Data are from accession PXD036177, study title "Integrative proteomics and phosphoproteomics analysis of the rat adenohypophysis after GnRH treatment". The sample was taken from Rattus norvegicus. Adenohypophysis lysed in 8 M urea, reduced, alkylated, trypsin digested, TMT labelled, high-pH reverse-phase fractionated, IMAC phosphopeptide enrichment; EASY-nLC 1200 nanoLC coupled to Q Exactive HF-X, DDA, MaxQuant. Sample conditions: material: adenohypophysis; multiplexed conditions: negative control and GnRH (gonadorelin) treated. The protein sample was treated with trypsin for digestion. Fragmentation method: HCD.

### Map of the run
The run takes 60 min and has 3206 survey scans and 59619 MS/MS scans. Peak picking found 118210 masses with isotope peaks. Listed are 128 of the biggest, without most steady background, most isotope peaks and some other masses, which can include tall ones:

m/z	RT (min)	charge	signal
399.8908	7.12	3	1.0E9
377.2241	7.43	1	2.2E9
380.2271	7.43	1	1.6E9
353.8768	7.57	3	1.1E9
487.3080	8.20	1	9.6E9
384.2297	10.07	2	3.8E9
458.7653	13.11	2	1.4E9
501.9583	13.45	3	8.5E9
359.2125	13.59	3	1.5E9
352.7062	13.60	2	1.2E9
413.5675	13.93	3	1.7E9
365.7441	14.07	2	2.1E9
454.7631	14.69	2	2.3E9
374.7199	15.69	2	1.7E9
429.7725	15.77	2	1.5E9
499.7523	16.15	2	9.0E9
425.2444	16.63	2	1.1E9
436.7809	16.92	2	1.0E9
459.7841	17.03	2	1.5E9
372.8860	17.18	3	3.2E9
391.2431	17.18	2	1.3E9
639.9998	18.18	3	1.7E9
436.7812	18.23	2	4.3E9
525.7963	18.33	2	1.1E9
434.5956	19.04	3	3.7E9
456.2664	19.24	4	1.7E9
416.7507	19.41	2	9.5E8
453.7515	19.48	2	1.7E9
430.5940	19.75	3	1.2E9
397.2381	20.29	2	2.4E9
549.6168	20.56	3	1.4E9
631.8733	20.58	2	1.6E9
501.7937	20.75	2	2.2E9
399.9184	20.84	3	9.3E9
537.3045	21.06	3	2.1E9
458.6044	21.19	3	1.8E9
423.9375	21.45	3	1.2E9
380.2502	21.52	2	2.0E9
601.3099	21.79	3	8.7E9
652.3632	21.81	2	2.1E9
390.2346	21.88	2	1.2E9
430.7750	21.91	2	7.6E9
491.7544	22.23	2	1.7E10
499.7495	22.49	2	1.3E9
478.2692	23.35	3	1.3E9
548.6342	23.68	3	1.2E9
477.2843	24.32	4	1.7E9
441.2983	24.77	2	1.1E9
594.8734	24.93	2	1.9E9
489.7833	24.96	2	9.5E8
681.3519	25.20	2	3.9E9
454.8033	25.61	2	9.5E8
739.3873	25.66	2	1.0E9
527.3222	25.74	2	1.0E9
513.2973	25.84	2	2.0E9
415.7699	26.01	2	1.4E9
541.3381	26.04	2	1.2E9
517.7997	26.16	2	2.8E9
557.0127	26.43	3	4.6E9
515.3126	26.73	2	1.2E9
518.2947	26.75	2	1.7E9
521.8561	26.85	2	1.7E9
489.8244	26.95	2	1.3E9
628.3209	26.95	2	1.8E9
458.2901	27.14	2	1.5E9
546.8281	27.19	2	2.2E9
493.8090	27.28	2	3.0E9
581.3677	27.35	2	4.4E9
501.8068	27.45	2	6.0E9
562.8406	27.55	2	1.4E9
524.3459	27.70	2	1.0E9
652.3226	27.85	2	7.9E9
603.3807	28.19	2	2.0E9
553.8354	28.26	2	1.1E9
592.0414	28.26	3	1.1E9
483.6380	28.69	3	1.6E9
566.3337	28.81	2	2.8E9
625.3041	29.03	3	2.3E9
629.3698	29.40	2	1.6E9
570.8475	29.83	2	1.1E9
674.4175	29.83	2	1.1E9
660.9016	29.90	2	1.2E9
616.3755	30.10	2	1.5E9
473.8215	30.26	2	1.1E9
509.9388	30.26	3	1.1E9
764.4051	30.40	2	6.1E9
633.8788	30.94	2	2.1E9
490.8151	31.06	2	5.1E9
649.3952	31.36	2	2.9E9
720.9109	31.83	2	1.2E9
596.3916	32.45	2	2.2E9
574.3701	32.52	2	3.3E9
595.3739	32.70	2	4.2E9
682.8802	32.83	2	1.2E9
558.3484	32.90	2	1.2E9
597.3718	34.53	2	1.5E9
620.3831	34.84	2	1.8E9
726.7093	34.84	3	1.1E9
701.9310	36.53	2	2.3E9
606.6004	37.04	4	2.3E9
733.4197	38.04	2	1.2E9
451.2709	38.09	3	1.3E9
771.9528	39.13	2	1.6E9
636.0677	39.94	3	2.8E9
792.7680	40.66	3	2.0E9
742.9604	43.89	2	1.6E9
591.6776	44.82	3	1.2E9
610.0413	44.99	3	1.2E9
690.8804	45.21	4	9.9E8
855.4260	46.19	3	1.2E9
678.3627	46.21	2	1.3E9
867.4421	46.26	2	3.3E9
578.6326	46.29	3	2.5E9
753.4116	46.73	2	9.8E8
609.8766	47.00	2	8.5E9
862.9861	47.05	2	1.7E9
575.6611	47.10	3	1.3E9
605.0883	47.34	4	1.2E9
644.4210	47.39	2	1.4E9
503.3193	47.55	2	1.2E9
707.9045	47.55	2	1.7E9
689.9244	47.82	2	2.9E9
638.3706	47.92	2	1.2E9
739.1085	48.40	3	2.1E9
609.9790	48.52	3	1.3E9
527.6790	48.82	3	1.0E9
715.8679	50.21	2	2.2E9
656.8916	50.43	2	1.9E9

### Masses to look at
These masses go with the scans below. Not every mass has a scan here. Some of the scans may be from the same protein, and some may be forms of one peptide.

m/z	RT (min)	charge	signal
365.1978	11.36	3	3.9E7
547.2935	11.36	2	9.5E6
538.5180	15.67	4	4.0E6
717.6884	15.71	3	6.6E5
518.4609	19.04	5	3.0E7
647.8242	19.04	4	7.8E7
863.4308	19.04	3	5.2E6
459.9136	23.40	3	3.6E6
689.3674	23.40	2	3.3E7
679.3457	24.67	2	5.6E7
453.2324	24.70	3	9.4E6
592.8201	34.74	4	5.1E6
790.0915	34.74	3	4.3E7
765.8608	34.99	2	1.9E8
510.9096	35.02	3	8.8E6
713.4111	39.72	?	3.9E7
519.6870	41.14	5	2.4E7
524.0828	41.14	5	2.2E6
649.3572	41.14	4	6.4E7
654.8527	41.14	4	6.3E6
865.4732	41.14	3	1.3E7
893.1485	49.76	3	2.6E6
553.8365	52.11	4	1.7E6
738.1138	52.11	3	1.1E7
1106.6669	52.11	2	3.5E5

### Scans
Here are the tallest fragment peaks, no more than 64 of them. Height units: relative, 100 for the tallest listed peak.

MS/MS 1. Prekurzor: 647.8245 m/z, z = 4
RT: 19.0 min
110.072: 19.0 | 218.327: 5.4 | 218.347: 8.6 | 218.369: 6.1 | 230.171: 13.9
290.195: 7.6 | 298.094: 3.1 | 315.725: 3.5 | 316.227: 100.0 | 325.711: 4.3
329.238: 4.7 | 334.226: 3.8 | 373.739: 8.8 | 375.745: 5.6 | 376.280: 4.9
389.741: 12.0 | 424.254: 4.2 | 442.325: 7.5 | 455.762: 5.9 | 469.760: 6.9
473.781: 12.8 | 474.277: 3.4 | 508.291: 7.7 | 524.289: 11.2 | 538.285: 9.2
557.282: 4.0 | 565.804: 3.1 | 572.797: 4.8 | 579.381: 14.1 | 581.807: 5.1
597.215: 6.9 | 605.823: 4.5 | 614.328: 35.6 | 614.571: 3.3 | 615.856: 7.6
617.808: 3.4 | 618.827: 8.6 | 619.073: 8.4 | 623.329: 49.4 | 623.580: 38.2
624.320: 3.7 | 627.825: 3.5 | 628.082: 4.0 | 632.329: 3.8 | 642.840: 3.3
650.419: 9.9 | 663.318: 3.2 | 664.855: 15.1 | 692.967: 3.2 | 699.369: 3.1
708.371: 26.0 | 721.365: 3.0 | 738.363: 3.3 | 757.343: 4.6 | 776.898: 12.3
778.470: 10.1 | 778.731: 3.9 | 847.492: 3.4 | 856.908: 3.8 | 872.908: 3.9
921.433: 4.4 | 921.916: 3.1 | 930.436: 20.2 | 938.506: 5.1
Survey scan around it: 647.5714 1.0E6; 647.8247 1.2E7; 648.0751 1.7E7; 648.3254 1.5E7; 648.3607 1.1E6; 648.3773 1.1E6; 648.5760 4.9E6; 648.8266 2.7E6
Ranked matches:
1. [+229.1629]-VLHAQC[+57.0215]HSTPDS[+79.9663]AEDVRK[+229.1629] 98%
Protein: Alpha-2-HS-glycoprotein (Ahsg, P24090)
Ions assigned:
m/z 316.227: y3++
m/z 623.329: prec-H3PO4++++
m/z 623.580: prec-H3PO4++++ 13C
m/z 614.328: y9-H3PO4++
m/z 708.371: y11-H3PO4++
m/z 930.436: b15-H3PO4++
m/z 110.072: imm(H)
m/z 664.855: y10-H3PO4++
m/z 579.381: b3
m/z 230.171: tag ion
m/z 473.781: y6++
m/z 776.898: y12-H3PO4++
m/z 389.741: b5++
m/z 778.470: b5
m/z 650.419: b4
m/z 538.285: b7++
m/z 373.739: y4++
m/z 508.291: y7-H3PO4++
m/z 290.195: b3++
m/z 442.325: b2
m/z 469.760: b6++
m/z 938.506: b6
m/z 581.807: b8++
m/z 376.280: y1
m/z 572.797: b8-H2O++
m/z 329.238: b1
m/z 325.711: b4++
m/z 557.282: y7++
m/z 872.908: b14-H3PO4++
m/z 856.908: y13-H3PO4++
m/z 632.329: b9++
m/z 738.363: b11++
m/z 663.318: y9++
m/z 921.916: b14++
m/z 565.804: y8-H3PO4++

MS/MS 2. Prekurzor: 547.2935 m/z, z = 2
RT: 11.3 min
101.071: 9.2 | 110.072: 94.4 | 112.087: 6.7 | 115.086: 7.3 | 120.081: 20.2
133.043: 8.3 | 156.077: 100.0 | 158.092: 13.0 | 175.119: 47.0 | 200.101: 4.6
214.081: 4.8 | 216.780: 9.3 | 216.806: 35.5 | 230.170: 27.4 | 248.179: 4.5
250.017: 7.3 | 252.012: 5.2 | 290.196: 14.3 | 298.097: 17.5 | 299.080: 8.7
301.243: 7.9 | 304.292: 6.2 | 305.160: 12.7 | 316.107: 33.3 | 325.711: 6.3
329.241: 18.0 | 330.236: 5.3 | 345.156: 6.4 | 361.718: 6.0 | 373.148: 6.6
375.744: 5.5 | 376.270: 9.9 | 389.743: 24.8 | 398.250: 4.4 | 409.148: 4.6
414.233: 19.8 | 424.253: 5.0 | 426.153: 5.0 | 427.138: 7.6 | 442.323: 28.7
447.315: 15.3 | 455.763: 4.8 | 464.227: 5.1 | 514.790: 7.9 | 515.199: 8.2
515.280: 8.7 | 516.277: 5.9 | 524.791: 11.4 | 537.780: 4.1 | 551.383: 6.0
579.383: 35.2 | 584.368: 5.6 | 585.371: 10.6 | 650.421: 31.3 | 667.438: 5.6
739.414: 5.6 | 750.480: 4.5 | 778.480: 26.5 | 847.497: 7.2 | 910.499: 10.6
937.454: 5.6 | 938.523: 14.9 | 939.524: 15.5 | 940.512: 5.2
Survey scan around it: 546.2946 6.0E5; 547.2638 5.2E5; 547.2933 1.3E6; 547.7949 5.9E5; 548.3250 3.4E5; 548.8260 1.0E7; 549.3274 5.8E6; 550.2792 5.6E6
Relative to scan 1, this peptide measures about 1494.70 Da lighter. Shared peaks include that scan's b1, b2, b3, b4, b4++, b5 and b5++.
Ranked matches:
1. [+229.1629]-VLHAQC[+57.0215]H 98%
Protein: Alpha-2-HS-glycoprotein (Ahsg, P24090)
Ions assigned:
m/z 156.077: y1
m/z 110.072: imm(H)
m/z 579.383: b3
m/z 316.107: y2
m/z 650.421: b4
m/z 442.323: b2
m/z 230.170: tag ion
m/z 778.480: b5
m/z 389.743: b5++
m/z 329.241: b1
m/z 298.097: y2-H2O
m/z 101.071: imm(Q)
m/z 133.043: imm(C(cam))
m/z 515.199: y4
m/z 301.243: a1
m/z 427.138: y3-NH3
m/z 325.711: b4++
m/z 551.383: a3
m/z 426.153: y3-H2O
m/z 200.101: internal-AQ
m/z 750.480: a5

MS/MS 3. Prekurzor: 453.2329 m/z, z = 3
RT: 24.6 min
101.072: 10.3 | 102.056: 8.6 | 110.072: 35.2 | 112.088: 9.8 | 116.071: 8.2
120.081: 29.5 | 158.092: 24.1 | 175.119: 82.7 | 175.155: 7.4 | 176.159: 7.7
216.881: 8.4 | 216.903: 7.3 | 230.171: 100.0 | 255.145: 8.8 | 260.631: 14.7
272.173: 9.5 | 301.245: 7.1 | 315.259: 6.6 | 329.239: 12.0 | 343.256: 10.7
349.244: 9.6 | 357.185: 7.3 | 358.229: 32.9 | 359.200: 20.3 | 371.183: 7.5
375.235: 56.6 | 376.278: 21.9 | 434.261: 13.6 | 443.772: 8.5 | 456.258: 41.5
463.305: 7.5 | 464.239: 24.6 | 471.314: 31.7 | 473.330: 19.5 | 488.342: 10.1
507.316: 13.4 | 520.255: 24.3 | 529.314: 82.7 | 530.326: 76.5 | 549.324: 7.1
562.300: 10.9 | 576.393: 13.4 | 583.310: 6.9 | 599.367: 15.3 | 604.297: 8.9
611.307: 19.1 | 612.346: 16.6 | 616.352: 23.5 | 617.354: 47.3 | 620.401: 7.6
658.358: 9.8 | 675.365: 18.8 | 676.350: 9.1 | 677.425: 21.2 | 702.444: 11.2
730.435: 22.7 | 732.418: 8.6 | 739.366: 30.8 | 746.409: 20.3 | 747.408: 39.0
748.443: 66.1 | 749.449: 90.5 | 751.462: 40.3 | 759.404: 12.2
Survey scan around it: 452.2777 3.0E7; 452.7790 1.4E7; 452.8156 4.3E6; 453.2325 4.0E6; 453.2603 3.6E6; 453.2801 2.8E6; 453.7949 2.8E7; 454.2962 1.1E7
Ranked matches:
1. [+229.1629]-SM[+15.9949]FAGVPTM[+15.9949]R 99%
Protein: Surfeit locus protein 1 (Surf4, A0A8L2UMZ7)
Ions assigned:
m/z 230.171: tag ion
m/z 175.119: y1
m/z 456.258: y4-CH4SO
m/z 739.366: b5
m/z 120.081: imm(F)
m/z 464.239: b2
m/z 520.255: y4
m/z 158.092: y1-NH3
m/z 611.307: b3
m/z 675.365: b5-CH4SO
m/z 612.346: y6-CH4SO
m/z 260.631: y4++
m/z 112.088: imm(R-NH3)
m/z 676.350: y6
m/z 583.310: a3

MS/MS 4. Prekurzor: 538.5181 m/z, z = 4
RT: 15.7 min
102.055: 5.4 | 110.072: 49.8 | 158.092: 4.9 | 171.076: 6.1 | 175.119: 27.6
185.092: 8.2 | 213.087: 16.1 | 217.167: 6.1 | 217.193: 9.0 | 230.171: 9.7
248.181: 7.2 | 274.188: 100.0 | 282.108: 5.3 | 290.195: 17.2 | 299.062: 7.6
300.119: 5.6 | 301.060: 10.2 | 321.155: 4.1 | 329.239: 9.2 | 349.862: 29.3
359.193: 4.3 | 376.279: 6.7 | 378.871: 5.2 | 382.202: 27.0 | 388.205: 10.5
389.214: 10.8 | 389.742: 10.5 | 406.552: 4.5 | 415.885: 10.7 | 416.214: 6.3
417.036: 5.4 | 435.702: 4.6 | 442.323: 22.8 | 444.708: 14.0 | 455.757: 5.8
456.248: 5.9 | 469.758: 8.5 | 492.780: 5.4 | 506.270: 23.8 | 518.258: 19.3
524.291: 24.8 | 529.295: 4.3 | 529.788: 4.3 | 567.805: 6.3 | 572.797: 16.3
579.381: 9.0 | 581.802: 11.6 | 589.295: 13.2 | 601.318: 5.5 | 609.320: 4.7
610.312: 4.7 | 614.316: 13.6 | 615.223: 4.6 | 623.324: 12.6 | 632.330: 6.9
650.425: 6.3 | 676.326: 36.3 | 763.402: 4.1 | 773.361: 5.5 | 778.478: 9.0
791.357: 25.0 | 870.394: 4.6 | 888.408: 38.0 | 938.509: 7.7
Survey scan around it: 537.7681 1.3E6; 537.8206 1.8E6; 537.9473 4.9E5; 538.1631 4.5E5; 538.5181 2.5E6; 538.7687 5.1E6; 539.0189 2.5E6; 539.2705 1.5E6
Relative to scan 2, this peptide measures about 1057.47 Da heavier. Shared peaks include scan 2's b1, b2, b3, b4, b5 and b5++.
Ranked matches:
1. [+229.1629]-VLHAQC[+57.0215]HSTPDSAEDVR 99%
Protein: Alpha-2-HS-glycoprotein (Ahsg, P24090)
Ions assigned:
m/z 274.188: y2
m/z 110.072: imm(H)
m/z 888.408: y8
m/z 676.326: y6
m/z 175.119: y1
m/z 791.357: y7
m/z 442.323: b2
m/z 518.258: y4
m/z 290.195: b3++
m/z 572.797: b8-H2O++
m/z 213.087: internal-PD
m/z 444.708: y8++
m/z 589.295: y5
m/z 623.324: b9-H2O++
m/z 581.802: b8++
m/z 389.214: y3
m/z 389.742: b5++
m/z 388.205: b8+++
m/z 230.171: tag ion
m/z 329.239: b1
m/z 778.478: b5
m/z 579.381: b3
m/z 469.758: b6++
m/z 185.092: internal-PD-CO
m/z 938.509: b6
m/z 632.330: b9++
m/z 650.425: b4
m/z 300.119: internal-PDS
m/z 102.055: imm(E)
m/z 282.108: internal-PDS-H2O
m/z 158.092: y1-NH3
m/z 870.394: y8-H2O
m/z 615.223: internal-PDSAED
m/z 435.702: y8-H2O++
m/z 359.193: b7+++

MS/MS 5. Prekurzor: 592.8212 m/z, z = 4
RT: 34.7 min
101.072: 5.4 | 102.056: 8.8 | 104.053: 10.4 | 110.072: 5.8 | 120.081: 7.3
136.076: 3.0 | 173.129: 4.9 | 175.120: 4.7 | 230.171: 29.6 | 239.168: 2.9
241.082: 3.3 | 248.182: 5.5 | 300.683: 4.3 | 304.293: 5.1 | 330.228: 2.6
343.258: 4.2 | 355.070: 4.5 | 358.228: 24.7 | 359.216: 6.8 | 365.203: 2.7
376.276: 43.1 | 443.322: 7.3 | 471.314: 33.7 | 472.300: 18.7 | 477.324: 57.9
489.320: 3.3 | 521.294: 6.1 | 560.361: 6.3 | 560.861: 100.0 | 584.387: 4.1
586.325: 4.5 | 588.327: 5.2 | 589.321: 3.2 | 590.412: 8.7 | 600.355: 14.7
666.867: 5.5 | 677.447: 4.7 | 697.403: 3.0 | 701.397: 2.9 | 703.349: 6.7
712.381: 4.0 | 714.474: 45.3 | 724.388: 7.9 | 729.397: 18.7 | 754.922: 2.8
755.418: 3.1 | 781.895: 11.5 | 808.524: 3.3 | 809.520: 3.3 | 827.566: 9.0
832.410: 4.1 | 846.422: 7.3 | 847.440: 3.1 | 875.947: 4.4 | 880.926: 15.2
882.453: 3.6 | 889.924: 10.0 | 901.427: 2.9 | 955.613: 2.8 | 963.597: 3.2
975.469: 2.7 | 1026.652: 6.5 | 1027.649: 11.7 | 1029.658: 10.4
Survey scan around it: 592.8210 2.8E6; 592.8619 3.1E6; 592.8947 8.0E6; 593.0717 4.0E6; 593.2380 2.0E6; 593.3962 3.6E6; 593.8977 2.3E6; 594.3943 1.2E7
Ranked matches:
1. [+229.1629]-ELQEMDK[+229.1629]DDESLTK[+229.1629] 99%
Protein: Rho GDP dissociation inhibitor beta (Arhgdib, A0A8I5ZXI2)
Ions assigned:
m/z 477.324: y2
m/z 376.276: y1
m/z 230.171: tag ion
m/z 472.300: b2
m/z 729.397: b4
m/z 880.926: b11-H2O++
m/z 600.355: b3
m/z 781.895: b9++
m/z 104.053: imm(M)
m/z 889.924: b11++
m/z 102.056: imm(E)
m/z 590.412: y3
m/z 724.388: b8++
m/z 846.422: b10++
m/z 359.216: b1
m/z 703.349: internal-DK[+229.1629]DD
m/z 666.867: b7++
m/z 101.072: imm(Q)
m/z 588.327: prec-H2O++++
m/z 677.447: y4
m/z 875.947: y11-H2O++
m/z 712.381: b4-NH3
m/z 755.418: y9++ 13C
m/z 697.403: y8++
m/z 239.168: y2++
m/z 754.922: y9++
m/z 975.469: b6

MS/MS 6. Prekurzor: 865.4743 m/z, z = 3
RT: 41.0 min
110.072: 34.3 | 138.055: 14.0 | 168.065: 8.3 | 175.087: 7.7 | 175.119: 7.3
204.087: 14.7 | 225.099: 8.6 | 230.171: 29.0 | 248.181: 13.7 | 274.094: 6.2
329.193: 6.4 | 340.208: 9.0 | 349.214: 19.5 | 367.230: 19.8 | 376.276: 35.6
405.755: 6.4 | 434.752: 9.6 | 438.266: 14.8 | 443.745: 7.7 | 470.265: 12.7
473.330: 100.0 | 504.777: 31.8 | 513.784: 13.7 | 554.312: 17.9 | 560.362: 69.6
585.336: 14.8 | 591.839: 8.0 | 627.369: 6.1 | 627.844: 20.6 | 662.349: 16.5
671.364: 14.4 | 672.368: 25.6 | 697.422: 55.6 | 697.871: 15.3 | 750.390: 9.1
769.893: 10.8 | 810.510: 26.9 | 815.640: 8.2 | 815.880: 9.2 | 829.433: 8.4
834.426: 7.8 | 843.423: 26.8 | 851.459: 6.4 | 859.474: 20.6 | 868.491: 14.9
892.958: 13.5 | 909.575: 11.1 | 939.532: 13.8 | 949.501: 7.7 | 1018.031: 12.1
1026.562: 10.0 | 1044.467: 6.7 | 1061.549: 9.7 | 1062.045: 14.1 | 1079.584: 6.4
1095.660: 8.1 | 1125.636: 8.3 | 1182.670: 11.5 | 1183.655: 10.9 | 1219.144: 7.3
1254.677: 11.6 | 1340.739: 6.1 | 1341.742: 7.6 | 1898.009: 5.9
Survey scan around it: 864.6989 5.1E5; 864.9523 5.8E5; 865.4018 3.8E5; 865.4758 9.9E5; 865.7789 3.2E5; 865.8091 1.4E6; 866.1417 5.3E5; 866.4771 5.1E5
Ranked matches:
1. [+229.1629]-HAFSPVASVESASGEVLHSPK[+229.1629] 99%
Protein: Alpha-2-HS-glycoprotein (Ahsg, P24090)
Ions assigned:
m/z 473.330: y2
m/z 560.362: y3
m/z 697.422: y4
m/z 376.276: y1
m/z 110.072: imm(H)
m/z 504.777: b8-H2O++
m/z 230.171: tag ion
m/z 810.510: y5
m/z 843.423: b15++
m/z 672.368: b4
m/z 859.474: prec-H2O+++
m/z 627.844: b10++
m/z 367.230: b1
m/z 349.214: y4++
m/z 554.312: b9-H2O++
m/z 662.349: b11-H2O++
m/z 697.871: b12-H2O++
m/z 868.491: b6
m/z 438.266: b2
m/z 585.336: b3
m/z 671.364: b11++
m/z 1062.045: b19++ 13C
m/z 939.532: b7
m/z 513.784: b8++
m/z 892.958: b16++
m/z 470.265: b7++
m/z 1018.031: b18++
m/z 1254.677: b10
m/z 1182.670: y9
m/z 909.575: y6
m/z 769.893: b14-H2O++
m/z 1026.562: b8
m/z 1061.549: b19++
m/z 434.752: b6++
m/z 750.390: b13++
m/z 340.208: y4-H2O++
m/z 225.099: internal-HS
m/z 1125.636: b9
m/z 591.839: y9++
m/z 834.426: b15-H2O++
m/z 949.501: b17++
m/z 1341.742: y11 13C
m/z 405.755: y5++
m/z 1340.739: y11
m/z 1898.009: b17

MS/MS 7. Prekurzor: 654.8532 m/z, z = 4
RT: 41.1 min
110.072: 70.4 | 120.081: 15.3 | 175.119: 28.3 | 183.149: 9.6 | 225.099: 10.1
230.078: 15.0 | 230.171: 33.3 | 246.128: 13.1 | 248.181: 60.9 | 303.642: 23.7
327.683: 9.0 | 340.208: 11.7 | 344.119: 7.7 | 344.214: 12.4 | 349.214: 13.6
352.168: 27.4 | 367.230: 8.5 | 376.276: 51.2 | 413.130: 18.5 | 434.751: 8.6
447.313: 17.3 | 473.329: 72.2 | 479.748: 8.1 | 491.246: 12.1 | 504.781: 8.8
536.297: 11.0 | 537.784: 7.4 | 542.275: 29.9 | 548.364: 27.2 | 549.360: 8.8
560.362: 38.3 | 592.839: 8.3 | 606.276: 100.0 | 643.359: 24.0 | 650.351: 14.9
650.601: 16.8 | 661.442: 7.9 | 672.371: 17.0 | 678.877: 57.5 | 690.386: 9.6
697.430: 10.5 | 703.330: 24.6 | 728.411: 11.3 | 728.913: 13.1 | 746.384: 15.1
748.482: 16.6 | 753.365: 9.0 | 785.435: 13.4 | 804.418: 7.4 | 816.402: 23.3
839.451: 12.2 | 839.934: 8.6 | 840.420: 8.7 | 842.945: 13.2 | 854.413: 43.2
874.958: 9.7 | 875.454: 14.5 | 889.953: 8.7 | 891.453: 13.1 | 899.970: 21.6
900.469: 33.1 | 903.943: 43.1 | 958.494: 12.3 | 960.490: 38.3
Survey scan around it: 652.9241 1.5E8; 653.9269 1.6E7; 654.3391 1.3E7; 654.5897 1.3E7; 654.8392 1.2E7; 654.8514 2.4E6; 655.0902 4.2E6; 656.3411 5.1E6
Against scan 6, this peptide measures about 21.98 Da heavier. The peaks in common include scan 6's b1, b4, b6++, y1, y2, y3, y4 and y4++. Shifted by that mass, divided by the ion's charge: scan 6's b15++ to 854.413, b16++ to 903.943, b17++ to 960.490.
Ranked matches:
1. [+229.1629]-HAFSPVASVESASGEVLHSPK[+229.1629] plus a sodium ion in place of a proton (+21.982 Da), site not determined 90%
Protein: Alpha-2-HS-glycoprotein (Ahsg, P24090)
Ions assigned:
m/z 473.329: y2
m/z 110.072: imm(H)
m/z 376.276: y1
m/z 854.413: b15++
m/z 903.943: b16++
m/z 560.362: y3
m/z 960.490: b17++
m/z 230.171: tag ion
m/z 672.371: b4
m/z 650.601: prec-NH3++++
m/z 120.081: imm(F)
m/z 746.384: y12++
m/z 650.351: prec-H2O++++
m/z 875.454: y15++ 13C
m/z 349.214: y4++
m/z 839.451: y14++
m/z 340.208: y4-H2O++
m/z 697.430: y4
m/z 874.958: y15++
m/z 327.683: b4-H2O++
m/z 504.781: b8-H2O++
m/z 434.751: b6++
m/z 367.230: b1

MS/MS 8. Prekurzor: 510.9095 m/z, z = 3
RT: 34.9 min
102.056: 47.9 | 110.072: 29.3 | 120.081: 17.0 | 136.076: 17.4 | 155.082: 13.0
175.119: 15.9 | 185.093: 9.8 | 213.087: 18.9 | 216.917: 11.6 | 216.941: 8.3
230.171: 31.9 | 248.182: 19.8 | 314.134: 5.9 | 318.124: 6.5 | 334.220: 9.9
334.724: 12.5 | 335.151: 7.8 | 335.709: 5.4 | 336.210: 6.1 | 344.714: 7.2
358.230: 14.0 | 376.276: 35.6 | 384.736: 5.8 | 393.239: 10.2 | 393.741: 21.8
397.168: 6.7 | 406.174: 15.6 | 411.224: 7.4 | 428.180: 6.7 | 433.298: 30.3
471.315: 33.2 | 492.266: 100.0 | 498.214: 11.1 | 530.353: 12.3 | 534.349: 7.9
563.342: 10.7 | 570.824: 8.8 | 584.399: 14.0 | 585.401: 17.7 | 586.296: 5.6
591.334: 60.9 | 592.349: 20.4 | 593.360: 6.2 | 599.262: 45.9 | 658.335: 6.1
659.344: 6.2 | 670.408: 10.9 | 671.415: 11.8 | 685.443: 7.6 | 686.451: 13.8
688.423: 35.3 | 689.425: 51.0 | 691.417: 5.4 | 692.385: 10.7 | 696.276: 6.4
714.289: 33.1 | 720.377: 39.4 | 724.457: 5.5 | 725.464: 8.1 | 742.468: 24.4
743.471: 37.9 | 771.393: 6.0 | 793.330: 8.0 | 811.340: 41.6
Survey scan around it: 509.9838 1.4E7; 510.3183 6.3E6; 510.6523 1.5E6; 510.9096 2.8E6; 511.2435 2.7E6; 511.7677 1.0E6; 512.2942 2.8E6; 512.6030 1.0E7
Ranked matches:
1. [+229.1629]-FDVEPDTYC[+57.0215]R 99%
Protein: Procollagen C-endopeptidase enhancer 1 (Pcolce, O08628)
Ions assigned:
m/z 492.266: b2
m/z 591.334: b3
m/z 102.056: imm(E)
m/z 599.262: y4
m/z 811.340: y6
m/z 720.377: b4
m/z 714.289: y5
m/z 230.171: tag ion
m/z 136.076: imm(Y)
m/z 120.081: imm(F)
m/z 175.119: y1
m/z 406.174: y6++
m/z 498.214: y3
m/z 692.385: a4
m/z 563.342: a3
m/z 793.330: y6-H2O
m/z 335.151: y2
m/z 397.168: y6-H2O++
m/z 318.124: y2-NH3
m/z 696.276: y5-H2O
m/z 314.134: y7+++
Further peaks fit a co-eluting peptide: [+229.1629]-GAILTGPPGTGK[+229.1629], 3+, precursor 509.65. Ions: b2 358.230, y1 376.276, y2 433.298, b3 471.315, y3 534.349, b4 584.399, b5 685.443, y5 688.423, b6 742.468

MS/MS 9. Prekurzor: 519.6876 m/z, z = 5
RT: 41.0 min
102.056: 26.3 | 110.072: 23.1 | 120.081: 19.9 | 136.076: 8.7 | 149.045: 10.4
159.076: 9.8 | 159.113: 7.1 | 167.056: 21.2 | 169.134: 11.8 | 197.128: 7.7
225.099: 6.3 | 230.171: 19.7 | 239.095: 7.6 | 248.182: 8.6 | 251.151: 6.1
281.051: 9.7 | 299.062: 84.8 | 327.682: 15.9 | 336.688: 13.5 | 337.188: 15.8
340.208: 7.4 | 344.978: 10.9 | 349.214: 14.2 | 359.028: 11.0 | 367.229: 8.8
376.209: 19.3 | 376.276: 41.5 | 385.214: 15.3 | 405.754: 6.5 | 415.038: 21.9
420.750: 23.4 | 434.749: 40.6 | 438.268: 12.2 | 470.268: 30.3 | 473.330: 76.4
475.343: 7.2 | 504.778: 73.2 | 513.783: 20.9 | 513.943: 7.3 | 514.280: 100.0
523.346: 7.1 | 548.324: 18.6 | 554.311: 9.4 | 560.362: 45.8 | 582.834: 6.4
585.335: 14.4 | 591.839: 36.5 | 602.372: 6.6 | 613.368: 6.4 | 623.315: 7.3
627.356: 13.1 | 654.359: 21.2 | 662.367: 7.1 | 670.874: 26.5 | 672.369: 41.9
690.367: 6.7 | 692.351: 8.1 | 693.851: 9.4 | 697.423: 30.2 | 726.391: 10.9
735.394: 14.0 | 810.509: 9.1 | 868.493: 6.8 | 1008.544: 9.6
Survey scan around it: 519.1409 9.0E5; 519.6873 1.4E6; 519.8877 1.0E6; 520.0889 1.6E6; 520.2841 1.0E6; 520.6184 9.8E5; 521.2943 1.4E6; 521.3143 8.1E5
The same neutral mass as scan 6, at another charge and at about the same time. Shared peaks include scan 6's y1, y2, y3, y4, y4++, y5, y5++ and y9++.
Ranked matches:
1. [+229.1629]-HAFSPVASVESASGEVLHSPK[+229.1629] 99%
Protein: Alpha-2-HS-glycoprotein (Ahsg, P24090)
Ions assigned:
m/z 473.330: y2
m/z 504.778: b8-H2O++
m/z 560.362: y3
m/z 672.369: b4
m/z 376.276: y1
m/z 434.749: b6++
m/z 591.839: y9++
m/z 470.268: b7++
m/z 697.423: y4
m/z 670.874: y11++
m/z 102.056: imm(E)
m/z 110.072: imm(H)
m/z 654.359: b4-H2O
m/z 513.783: b8++
m/z 120.081: imm(F)
m/z 230.171: tag ion
m/z 376.209: b5-H2O++
m/z 548.324: y8++
m/z 327.682: b4-H2O++
m/z 385.214: b5++
m/z 585.335: b3
m/z 349.214: y4++
m/z 735.394: y12++
m/z 336.688: b4++
m/z 627.356: y10++
m/z 438.268: b2
m/z 169.134: internal-PV-CO
m/z 726.391: y12-H2O++
m/z 159.076: internal-AS
m/z 1008.544: b8-H2O
m/z 554.311: b9-H2O++
m/z 810.509: y5
m/z 367.229: b1
m/z 197.128: internal-PV
m/z 340.208: y4-H2O++
m/z 868.493: b6
m/z 405.754: y5++
m/z 582.834: y9-H2O++
m/z 225.099: internal-HS
m/z 251.151: internal-LH

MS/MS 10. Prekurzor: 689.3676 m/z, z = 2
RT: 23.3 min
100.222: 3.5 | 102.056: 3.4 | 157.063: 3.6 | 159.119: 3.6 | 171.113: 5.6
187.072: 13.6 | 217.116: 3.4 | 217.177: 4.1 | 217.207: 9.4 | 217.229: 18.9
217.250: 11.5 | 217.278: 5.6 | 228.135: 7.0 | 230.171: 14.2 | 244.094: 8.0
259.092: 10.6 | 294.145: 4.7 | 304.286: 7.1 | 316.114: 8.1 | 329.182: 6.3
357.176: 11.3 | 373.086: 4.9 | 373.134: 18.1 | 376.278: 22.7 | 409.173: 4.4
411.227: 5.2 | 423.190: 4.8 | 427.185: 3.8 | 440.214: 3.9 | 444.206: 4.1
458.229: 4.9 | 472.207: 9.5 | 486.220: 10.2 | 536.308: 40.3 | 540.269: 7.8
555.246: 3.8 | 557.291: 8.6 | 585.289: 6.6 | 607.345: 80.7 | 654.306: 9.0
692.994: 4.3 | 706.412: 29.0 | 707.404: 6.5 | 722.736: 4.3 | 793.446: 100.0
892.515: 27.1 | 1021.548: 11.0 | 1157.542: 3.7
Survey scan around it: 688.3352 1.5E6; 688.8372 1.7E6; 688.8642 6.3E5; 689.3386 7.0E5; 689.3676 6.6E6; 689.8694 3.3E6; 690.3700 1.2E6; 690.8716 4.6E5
Ranked matches:
1. LGGEEVSVAC[+57.0215]K[+229.1629] 99%
Protein: Alpha-2-HS-glycoprotein (Ahsg, P24090)
Ions assigned:
m/z 793.446: y5
m/z 607.345: y3
m/z 536.308: y2
m/z 706.412: y4
m/z 892.515: y6
m/z 376.278: y1
m/z 373.134: internal-GGEE
m/z 230.171: tag ion
m/z 187.072: internal-GE
m/z 357.176: b4
m/z 1021.548: y7
m/z 259.092: internal-EE
m/z 486.220: b5
m/z 654.306: b7-H2O
m/z 557.291: a6
m/z 316.114: internal-GEE
m/z 244.094: internal-GGE
m/z 228.135: b3
m/z 585.289: b6
m/z 329.182: a4
m/z 171.113: b2
m/z 102.056: imm(E)

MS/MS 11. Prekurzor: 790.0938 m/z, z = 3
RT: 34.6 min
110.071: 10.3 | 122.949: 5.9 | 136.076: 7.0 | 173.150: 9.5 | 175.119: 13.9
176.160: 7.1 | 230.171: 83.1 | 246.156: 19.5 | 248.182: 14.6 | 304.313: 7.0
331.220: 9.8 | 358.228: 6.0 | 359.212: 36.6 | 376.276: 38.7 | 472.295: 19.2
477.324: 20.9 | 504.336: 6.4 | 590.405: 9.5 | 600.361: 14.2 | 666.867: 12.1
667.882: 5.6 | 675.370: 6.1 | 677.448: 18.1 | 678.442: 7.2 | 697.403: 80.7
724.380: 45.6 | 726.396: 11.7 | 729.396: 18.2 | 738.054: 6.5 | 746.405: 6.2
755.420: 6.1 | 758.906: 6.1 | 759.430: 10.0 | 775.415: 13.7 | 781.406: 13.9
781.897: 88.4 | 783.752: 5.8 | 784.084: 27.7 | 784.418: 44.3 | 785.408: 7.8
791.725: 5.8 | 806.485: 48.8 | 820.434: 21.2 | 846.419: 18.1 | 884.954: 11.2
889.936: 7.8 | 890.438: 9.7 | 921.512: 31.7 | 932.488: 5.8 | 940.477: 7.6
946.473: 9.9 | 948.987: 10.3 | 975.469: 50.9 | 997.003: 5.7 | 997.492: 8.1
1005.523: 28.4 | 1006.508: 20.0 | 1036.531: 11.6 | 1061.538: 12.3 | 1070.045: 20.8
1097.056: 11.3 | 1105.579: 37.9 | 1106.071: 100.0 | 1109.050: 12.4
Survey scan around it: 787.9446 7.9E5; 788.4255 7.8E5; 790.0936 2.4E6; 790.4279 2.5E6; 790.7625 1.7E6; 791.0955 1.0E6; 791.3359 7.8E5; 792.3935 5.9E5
The same neutral mass as scan 5, at another charge and at about the same time. Shared peaks include that scan's b9++, b10++, b11++, y1, y2, y3, y4 and y8++.
Ranked matches:
1. [+229.1629]-ELQEMDK[+229.1629]DDESLTK[+229.1629] 99%
Protein: Rho GDP dissociation inhibitor beta (Arhgdib, A0A8I5ZXI2)
Ions assigned:
m/z 781.897: b9++
m/z 230.171: tag ion
m/z 697.403: y8++
m/z 975.469: b6
m/z 806.485: y5
m/z 724.380: b8++
m/z 784.418: prec-NH3+++
m/z 376.276: y1
m/z 359.212: b1
m/z 921.512: y6
m/z 1005.523: y13++
m/z 784.084: prec-H2O+++
m/z 820.434: y10++
m/z 477.324: y2
m/z 472.295: b2
m/z 729.396: b4
m/z 846.419: b10++
m/z 677.448: y4
m/z 600.361: b3
m/z 666.867: b7++
m/z 1036.531: y7
m/z 884.954: y11++
m/z 948.987: y12++
m/z 946.473: b12++
m/z 331.220: a1
m/z 890.438: b11++ 13C
m/z 590.405: y3
m/z 889.936: b11++
m/z 940.477: y12-NH3++
m/z 746.405: y9-NH3++
m/z 997.003: b13++

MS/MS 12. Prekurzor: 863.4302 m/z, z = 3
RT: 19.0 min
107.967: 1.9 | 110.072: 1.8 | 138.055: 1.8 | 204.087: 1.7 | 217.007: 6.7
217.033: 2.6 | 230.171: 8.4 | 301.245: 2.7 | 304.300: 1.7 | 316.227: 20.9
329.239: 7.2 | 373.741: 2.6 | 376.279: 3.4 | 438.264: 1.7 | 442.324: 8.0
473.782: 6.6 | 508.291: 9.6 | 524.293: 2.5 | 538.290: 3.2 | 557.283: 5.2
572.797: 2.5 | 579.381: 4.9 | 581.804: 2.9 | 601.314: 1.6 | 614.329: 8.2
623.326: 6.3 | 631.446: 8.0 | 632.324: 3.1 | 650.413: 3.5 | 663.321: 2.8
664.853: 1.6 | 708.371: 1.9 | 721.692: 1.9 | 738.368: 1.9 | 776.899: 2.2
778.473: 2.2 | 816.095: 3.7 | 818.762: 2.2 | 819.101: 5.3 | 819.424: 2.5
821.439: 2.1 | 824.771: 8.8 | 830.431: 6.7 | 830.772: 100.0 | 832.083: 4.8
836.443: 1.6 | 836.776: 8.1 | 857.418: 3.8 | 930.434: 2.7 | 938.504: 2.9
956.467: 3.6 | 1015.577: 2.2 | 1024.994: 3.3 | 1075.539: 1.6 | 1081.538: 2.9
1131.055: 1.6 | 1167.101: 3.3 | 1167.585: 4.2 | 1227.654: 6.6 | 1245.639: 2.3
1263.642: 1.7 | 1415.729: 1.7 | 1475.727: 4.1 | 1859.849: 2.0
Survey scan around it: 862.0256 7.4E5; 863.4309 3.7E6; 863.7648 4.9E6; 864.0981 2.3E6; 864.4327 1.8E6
The same neutral mass as scan 1, at another charge and at about the same time. Recurring here: that scan's b9++, b11++, y1, y3++, y4++, y6++, y7++ and y9++.
Ranked matches:
1. [+229.1629]-VLHAQC[+57.0215]HSTPDS[+79.9663]AEDVRK[+229.1629] 95%
Protein: Alpha-2-HS-glycoprotein (Ahsg, P24090)
Ions assigned:
m/z 830.772: prec-H3PO4+++
m/z 316.227: y3++
m/z 508.291: y7-H3PO4++
m/z 230.171: tag ion
m/z 614.329: y9-H3PO4++
m/z 631.446: y3
m/z 442.324: b2
m/z 329.239: b1
m/z 1227.654: y9-H3PO4
m/z 473.782: y6++
m/z 623.326: b9-H2O++
m/z 557.283: y7++
m/z 579.381: b3
m/z 1475.727: b11
m/z 857.418: prec-H2O+++
m/z 956.467: y15-H3PO4++
m/z 650.413: b4
m/z 376.279: y1
m/z 1024.994: y16-H3PO4++
m/z 538.290: b7++
m/z 632.324: b9++
m/z 581.804: b8++
m/z 938.504: b6
m/z 1081.538: y17-H3PO4++
m/z 663.321: y9++
m/z 930.434: b15-H3PO4++
m/z 301.245: a1
m/z 373.741: y4++
m/z 572.797: b8-H2O++
m/z 1245.639: b9-H2O
m/z 776.899: y12-H3PO4++
m/z 778.473: b5
m/z 1015.577: y7-H3PO4
m/z 1859.849: b15-H3PO4
m/z 708.371: y11-H3PO4++
m/z 738.368: b11++
m/z 110.072: imm(H)
m/z 1263.642: b9
m/z 438.264: y5++
m/z 1415.729: y11-H3PO4
m/z 664.853: y10-H3PO4++

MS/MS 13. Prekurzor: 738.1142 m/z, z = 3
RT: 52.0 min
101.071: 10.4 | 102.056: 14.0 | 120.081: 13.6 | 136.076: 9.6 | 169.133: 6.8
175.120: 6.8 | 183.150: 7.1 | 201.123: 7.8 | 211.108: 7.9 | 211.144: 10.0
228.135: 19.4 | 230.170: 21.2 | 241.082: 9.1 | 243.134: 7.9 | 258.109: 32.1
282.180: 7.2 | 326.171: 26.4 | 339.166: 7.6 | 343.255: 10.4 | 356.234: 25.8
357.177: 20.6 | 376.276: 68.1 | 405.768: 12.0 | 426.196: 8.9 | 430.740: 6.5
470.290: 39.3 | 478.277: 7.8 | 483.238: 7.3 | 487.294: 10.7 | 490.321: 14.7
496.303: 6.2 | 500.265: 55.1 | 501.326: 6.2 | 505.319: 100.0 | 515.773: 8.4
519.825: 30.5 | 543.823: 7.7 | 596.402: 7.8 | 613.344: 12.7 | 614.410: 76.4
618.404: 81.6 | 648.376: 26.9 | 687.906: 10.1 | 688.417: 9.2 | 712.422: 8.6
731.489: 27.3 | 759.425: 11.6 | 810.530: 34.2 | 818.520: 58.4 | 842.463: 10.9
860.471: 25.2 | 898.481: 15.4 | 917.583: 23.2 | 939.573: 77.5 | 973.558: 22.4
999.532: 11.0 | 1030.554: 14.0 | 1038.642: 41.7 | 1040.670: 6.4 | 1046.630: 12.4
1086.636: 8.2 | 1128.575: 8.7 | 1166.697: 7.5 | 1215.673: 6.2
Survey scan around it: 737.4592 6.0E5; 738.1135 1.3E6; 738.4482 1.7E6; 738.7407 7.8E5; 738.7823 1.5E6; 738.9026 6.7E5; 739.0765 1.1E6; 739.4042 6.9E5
Ranked matches:
1. [+229.1629]-IASLPVEVQEVSLLEK[+229.1629] 99%
Protein: Regulation of nuclear pre-mRNA domain-containing protein 1A (RGD1307374_predicted, A6J2K6)
Ions assigned:
m/z 505.319: y2
m/z 618.404: y3
m/z 939.573: b7
m/z 614.410: b4
m/z 376.276: y1
m/z 818.520: y5
m/z 1038.642: b8
m/z 810.530: b6
m/z 258.109: internal-QE
m/z 731.489: y4
m/z 326.171: internal-PVE
m/z 917.583: y6
m/z 230.170: tag ion
m/z 357.177: internal-EVQ
m/z 228.135: internal-VQ
m/z 102.056: imm(E)
m/z 1046.630: y7
m/z 343.255: b1
m/z 101.071: imm(Q)
m/z 211.144: internal-LP
m/z 243.134: internal-LE
m/z 596.402: b4-H2O
m/z 201.123: internal-SL
m/z 339.166: internal-EVQ-H2O
m/z 1166.697: b9
m/z 183.150: internal-LP-CO
m/z 501.326: b3
Further peaks fit a co-eluting peptide: [+229.1629]-IFPGDTILETGEVIPPMR, 3+, precursor 738.74. Ions: y1 175.120, b2 490.321, y4 500.265, y6 712.422, b5 759.425, b6 860.471, y8 898.481, b7 973.558, y9 999.532, b8 1086.636, y10 1128.575

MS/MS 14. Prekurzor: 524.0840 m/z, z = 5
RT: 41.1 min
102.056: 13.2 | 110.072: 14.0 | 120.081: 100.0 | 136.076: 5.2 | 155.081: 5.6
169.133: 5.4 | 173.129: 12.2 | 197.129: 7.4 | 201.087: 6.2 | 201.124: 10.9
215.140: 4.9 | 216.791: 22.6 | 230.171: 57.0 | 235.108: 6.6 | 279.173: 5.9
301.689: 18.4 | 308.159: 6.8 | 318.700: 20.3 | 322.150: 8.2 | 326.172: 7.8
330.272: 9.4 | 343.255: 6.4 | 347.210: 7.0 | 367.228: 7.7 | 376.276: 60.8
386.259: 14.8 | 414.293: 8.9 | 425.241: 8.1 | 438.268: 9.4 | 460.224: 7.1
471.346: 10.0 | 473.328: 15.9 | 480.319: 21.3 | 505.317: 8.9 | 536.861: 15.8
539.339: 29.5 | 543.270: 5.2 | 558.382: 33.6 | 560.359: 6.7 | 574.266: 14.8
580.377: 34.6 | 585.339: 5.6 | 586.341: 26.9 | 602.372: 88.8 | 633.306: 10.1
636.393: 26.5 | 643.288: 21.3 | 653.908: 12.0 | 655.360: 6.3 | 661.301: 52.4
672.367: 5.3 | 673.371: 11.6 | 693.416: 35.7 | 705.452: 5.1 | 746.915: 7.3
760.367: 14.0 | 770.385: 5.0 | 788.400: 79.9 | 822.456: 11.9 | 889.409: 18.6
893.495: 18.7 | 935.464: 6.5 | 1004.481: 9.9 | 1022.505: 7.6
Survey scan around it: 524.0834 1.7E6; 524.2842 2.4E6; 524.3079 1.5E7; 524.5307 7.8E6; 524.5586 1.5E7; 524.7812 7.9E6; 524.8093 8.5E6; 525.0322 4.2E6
Ranked matches:
1. [+229.1629]-HAFSPVASVESASGEVLHSPK[+229.1629] and a sodium ion in place of a proton (+21.982 Da), position not fixed by the fragments 40%
2. another sequence or form 60%
Protein: Alpha-2-HS-glycoprotein (Ahsg, P24090), if the peptide is right
Ions assigned:
m/z 120.081: imm(F)
m/z 376.276: y1
m/z 230.171: tag ion
m/z 473.328: y2
m/z 110.072: imm(H)
m/z 102.056: imm(E)
m/z 438.268: b2
m/z 367.228: b1
m/z 560.359: y3
m/z 585.339: b3
m/z 672.367: b4

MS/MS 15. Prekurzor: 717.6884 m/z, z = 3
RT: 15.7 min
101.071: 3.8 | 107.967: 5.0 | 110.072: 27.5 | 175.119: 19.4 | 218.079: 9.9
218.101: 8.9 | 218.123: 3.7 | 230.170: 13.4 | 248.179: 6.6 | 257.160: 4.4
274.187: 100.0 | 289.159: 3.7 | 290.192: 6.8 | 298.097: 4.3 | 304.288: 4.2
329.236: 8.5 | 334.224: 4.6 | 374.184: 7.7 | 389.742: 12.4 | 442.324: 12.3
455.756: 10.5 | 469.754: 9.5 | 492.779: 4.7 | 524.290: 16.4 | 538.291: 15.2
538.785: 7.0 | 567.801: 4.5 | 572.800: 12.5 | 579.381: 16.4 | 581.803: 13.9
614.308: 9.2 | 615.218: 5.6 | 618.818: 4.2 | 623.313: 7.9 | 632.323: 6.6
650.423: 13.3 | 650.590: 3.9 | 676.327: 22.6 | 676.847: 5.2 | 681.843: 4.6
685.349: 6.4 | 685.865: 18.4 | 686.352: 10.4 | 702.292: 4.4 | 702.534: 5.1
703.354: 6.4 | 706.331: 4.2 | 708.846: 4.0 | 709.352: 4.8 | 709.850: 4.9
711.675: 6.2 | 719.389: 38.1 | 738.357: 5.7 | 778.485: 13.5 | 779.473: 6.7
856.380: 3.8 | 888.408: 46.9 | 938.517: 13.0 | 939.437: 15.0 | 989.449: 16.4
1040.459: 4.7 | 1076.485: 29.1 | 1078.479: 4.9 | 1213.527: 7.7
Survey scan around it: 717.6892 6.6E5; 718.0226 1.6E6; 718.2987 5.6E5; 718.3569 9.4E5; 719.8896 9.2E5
Same neutral mass as scan 4, in a different charge state and at about the same time. Recurring here: scan 4's b6, b6++, b8++, b9++, y1, y2, y6 and y8.
Ranked matches:
1. [+229.1629]-VLHAQC[+57.0215]HSTPDSAEDVR 99%
Protein: Alpha-2-HS-glycoprotein (Ahsg, P24090)
Ions assigned:
m/z 274.187: y2
m/z 888.408: y8
m/z 1076.485: y10
m/z 110.072: imm(H)
m/z 676.327: y6
m/z 175.119: y1
m/z 989.449: y9
m/z 579.381: b3
m/z 538.291: b7++
m/z 939.437: b15++
m/z 581.803: b8++
m/z 778.485: b5
m/z 230.170: tag ion
m/z 650.423: b4
m/z 938.517: b6
m/z 572.800: b8-H2O++
m/z 389.742: b5++
m/z 442.324: b2
m/z 469.754: b6++
m/z 329.236: b1
m/z 623.313: b9-H2O++
m/z 1213.527: y11
m/z 290.192: b3++
m/z 632.323: b9++
m/z 711.675: prec-H2O+++
m/z 738.357: b11++
m/z 257.160: y2-NH3
m/z 298.097: internal-C[+57.0215]H
m/z 101.071: imm(Q)

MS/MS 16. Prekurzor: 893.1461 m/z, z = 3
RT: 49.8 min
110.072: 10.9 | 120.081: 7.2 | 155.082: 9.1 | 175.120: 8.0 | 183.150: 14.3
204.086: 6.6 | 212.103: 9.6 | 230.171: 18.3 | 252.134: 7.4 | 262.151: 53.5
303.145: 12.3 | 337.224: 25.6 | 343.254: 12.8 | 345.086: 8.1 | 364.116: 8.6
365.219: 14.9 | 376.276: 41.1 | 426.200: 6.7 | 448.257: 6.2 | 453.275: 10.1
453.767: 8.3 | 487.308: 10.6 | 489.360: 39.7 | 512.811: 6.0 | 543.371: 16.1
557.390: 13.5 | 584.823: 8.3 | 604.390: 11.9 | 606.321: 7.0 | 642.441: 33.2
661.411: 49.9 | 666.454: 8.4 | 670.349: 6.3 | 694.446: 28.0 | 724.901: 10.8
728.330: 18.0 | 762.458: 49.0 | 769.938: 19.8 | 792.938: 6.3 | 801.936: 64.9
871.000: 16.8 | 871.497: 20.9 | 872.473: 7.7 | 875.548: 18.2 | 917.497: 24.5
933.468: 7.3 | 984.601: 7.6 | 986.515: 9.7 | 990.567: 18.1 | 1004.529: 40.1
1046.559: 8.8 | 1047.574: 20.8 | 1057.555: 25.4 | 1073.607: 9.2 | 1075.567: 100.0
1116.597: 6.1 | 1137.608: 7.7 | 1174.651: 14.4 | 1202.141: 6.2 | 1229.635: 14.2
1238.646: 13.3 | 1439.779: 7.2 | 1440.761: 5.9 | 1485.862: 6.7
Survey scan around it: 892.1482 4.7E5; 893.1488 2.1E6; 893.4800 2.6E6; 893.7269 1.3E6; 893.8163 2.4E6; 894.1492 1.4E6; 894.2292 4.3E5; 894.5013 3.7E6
Ranked matches:
1. [+229.1629]-LSLVC[+57.0215]DSAPGPITM[+15.9949]DLTGDLK[+229.1629] 99%
Protein: Rho GDP dissociation inhibitor beta (Arhgdib, A0A8I5ZXI2)
Ions assigned:
m/z 1075.567: b8
m/z 801.936: y13++
m/z 661.411: y4
m/z 762.458: y5
m/z 376.276: y1
m/z 1004.529: b7
m/z 489.360: y2
m/z 642.441: b4
m/z 1057.555: b8-H2O
m/z 917.497: b6
m/z 1047.574: a8
m/z 769.938: y13-CH4SO++
m/z 230.171: tag ion
m/z 875.548: y6
m/z 990.567: y7
m/z 543.371: b3
m/z 365.219: internal-PGPI
m/z 1174.651: y9-CH4SO
m/z 1229.635: b10
m/z 1238.646: y9
m/z 343.254: b1
m/z 604.390: y3
m/z 724.901: y11++
m/z 986.515: b7-H2O
m/z 1073.607: y8-CH4SO
m/z 155.082: internal-PG
m/z 364.116: internal-TM[+15.9949]D
m/z 1137.608: y8
m/z 252.134: internal-PGP
m/z 1439.779: b12
m/z 792.938: y13-H2O++

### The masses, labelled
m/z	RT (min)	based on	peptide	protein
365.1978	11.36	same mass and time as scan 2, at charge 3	[+229.1629]-VLHAQC[+57.0215]H	Ahsg
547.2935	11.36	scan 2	[+229.1629]-VLHAQC[+57.0215]H	Ahsg
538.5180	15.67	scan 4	[+229.1629]-VLHAQC[+57.0215]HSTPDSAEDVR	Ahsg
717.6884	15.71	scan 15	[+229.1629]-VLHAQC[+57.0215]HSTPDSAEDVR	Ahsg
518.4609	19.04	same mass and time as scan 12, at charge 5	[+229.1629]-VLHAQC[+57.0215]HSTPDS[+79.9663]AEDVRK[+229.1629]	Ahsg
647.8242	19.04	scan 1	[+229.1629]-VLHAQC[+57.0215]HSTPDS[+79.9663]AEDVRK[+229.1629]	Ahsg
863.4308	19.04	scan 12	[+229.1629]-VLHAQC[+57.0215]HSTPDS[+79.9663]AEDVRK[+229.1629]	Ahsg
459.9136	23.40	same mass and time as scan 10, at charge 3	LGGEEVSVAC[+57.0215]K[+229.1629]	Ahsg
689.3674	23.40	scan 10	LGGEEVSVAC[+57.0215]K[+229.1629]	Ahsg
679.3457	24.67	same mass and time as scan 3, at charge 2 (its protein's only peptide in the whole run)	[+229.1629]-SM[+15.9949]FAGVPTM[+15.9949]R	Surf4 (rests on one peptide)
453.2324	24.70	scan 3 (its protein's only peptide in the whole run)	[+229.1629]-SM[+15.9949]FAGVPTM[+15.9949]R	Surf4 (rests on one peptide)
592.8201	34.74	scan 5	[+229.1629]-ELQEMDK[+229.1629]DDESLTK[+229.1629]	Arhgdib
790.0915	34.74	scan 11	[+229.1629]-ELQEMDK[+229.1629]DDESLTK[+229.1629]	Arhgdib
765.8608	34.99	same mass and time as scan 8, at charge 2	[+229.1629]-FDVEPDTYC[+57.0215]R	Pcolce
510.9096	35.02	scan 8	[+229.1629]-FDVEPDTYC[+57.0215]R	Pcolce
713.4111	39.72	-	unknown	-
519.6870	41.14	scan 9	[+229.1629]-HAFSPVASVESASGEVLHSPK[+229.1629]	Ahsg
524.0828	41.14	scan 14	[+229.1629]-HAFSPVASVESASGEVLHSPK[+229.1629], carrying a sodium ion in place of a proton (+21.982 Da) at an undetermined site (only a guess)	Ahsg, if the peptide is right
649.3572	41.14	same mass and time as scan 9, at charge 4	[+229.1629]-HAFSPVASVESASGEVLHSPK[+229.1629]	Ahsg
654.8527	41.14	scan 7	[+229.1629]-HAFSPVASVESASGEVLHSPK[+229.1629] plus a sodium ion in place of a proton (+21.982 Da), site not determined	Ahsg
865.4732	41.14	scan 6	[+229.1629]-HAFSPVASVESASGEVLHSPK[+229.1629]	Ahsg
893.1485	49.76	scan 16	[+229.1629]-LSLVC[+57.0215]DSAPGPITM[+15.9949]DLTGDLK[+229.1629]	Arhgdib
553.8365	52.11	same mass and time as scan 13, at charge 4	[+229.1629]-IASLPVEVQEVSLLEK[+229.1629]	Regulation of nuclear pre-mRNA domain-containing protein 1A (A6J2K6)
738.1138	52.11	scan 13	[+229.1629]-IASLPVEVQEVSLLEK[+229.1629]	Regulation of nuclear pre-mRNA domain-containing protein 1A (A6J2K6)
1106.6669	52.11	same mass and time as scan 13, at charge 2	[+229.1629]-IASLPVEVQEVSLLEK[+229.1629]	Regulation of nuclear pre-mRNA domain-containing protein 1A (A6J2K6)

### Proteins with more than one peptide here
- Scans 1, 2, 4, 6, 7, 9, 10, 12 and 15: 5 peptides of Alpha-2-HS-glycoprotein (Ahsg, P24090). These scans cover residues 127-144, 238-248 and 306-326 of its 352 residues. Scan 14 may belong here too.
- Scans 5, 11 and 16: 2 peptides of Rho GDP dissociation inhibitor beta (Arhgdib, A0A8I5ZXI2). These scans cover residues 76-89 and 114-134 of its 243 residues.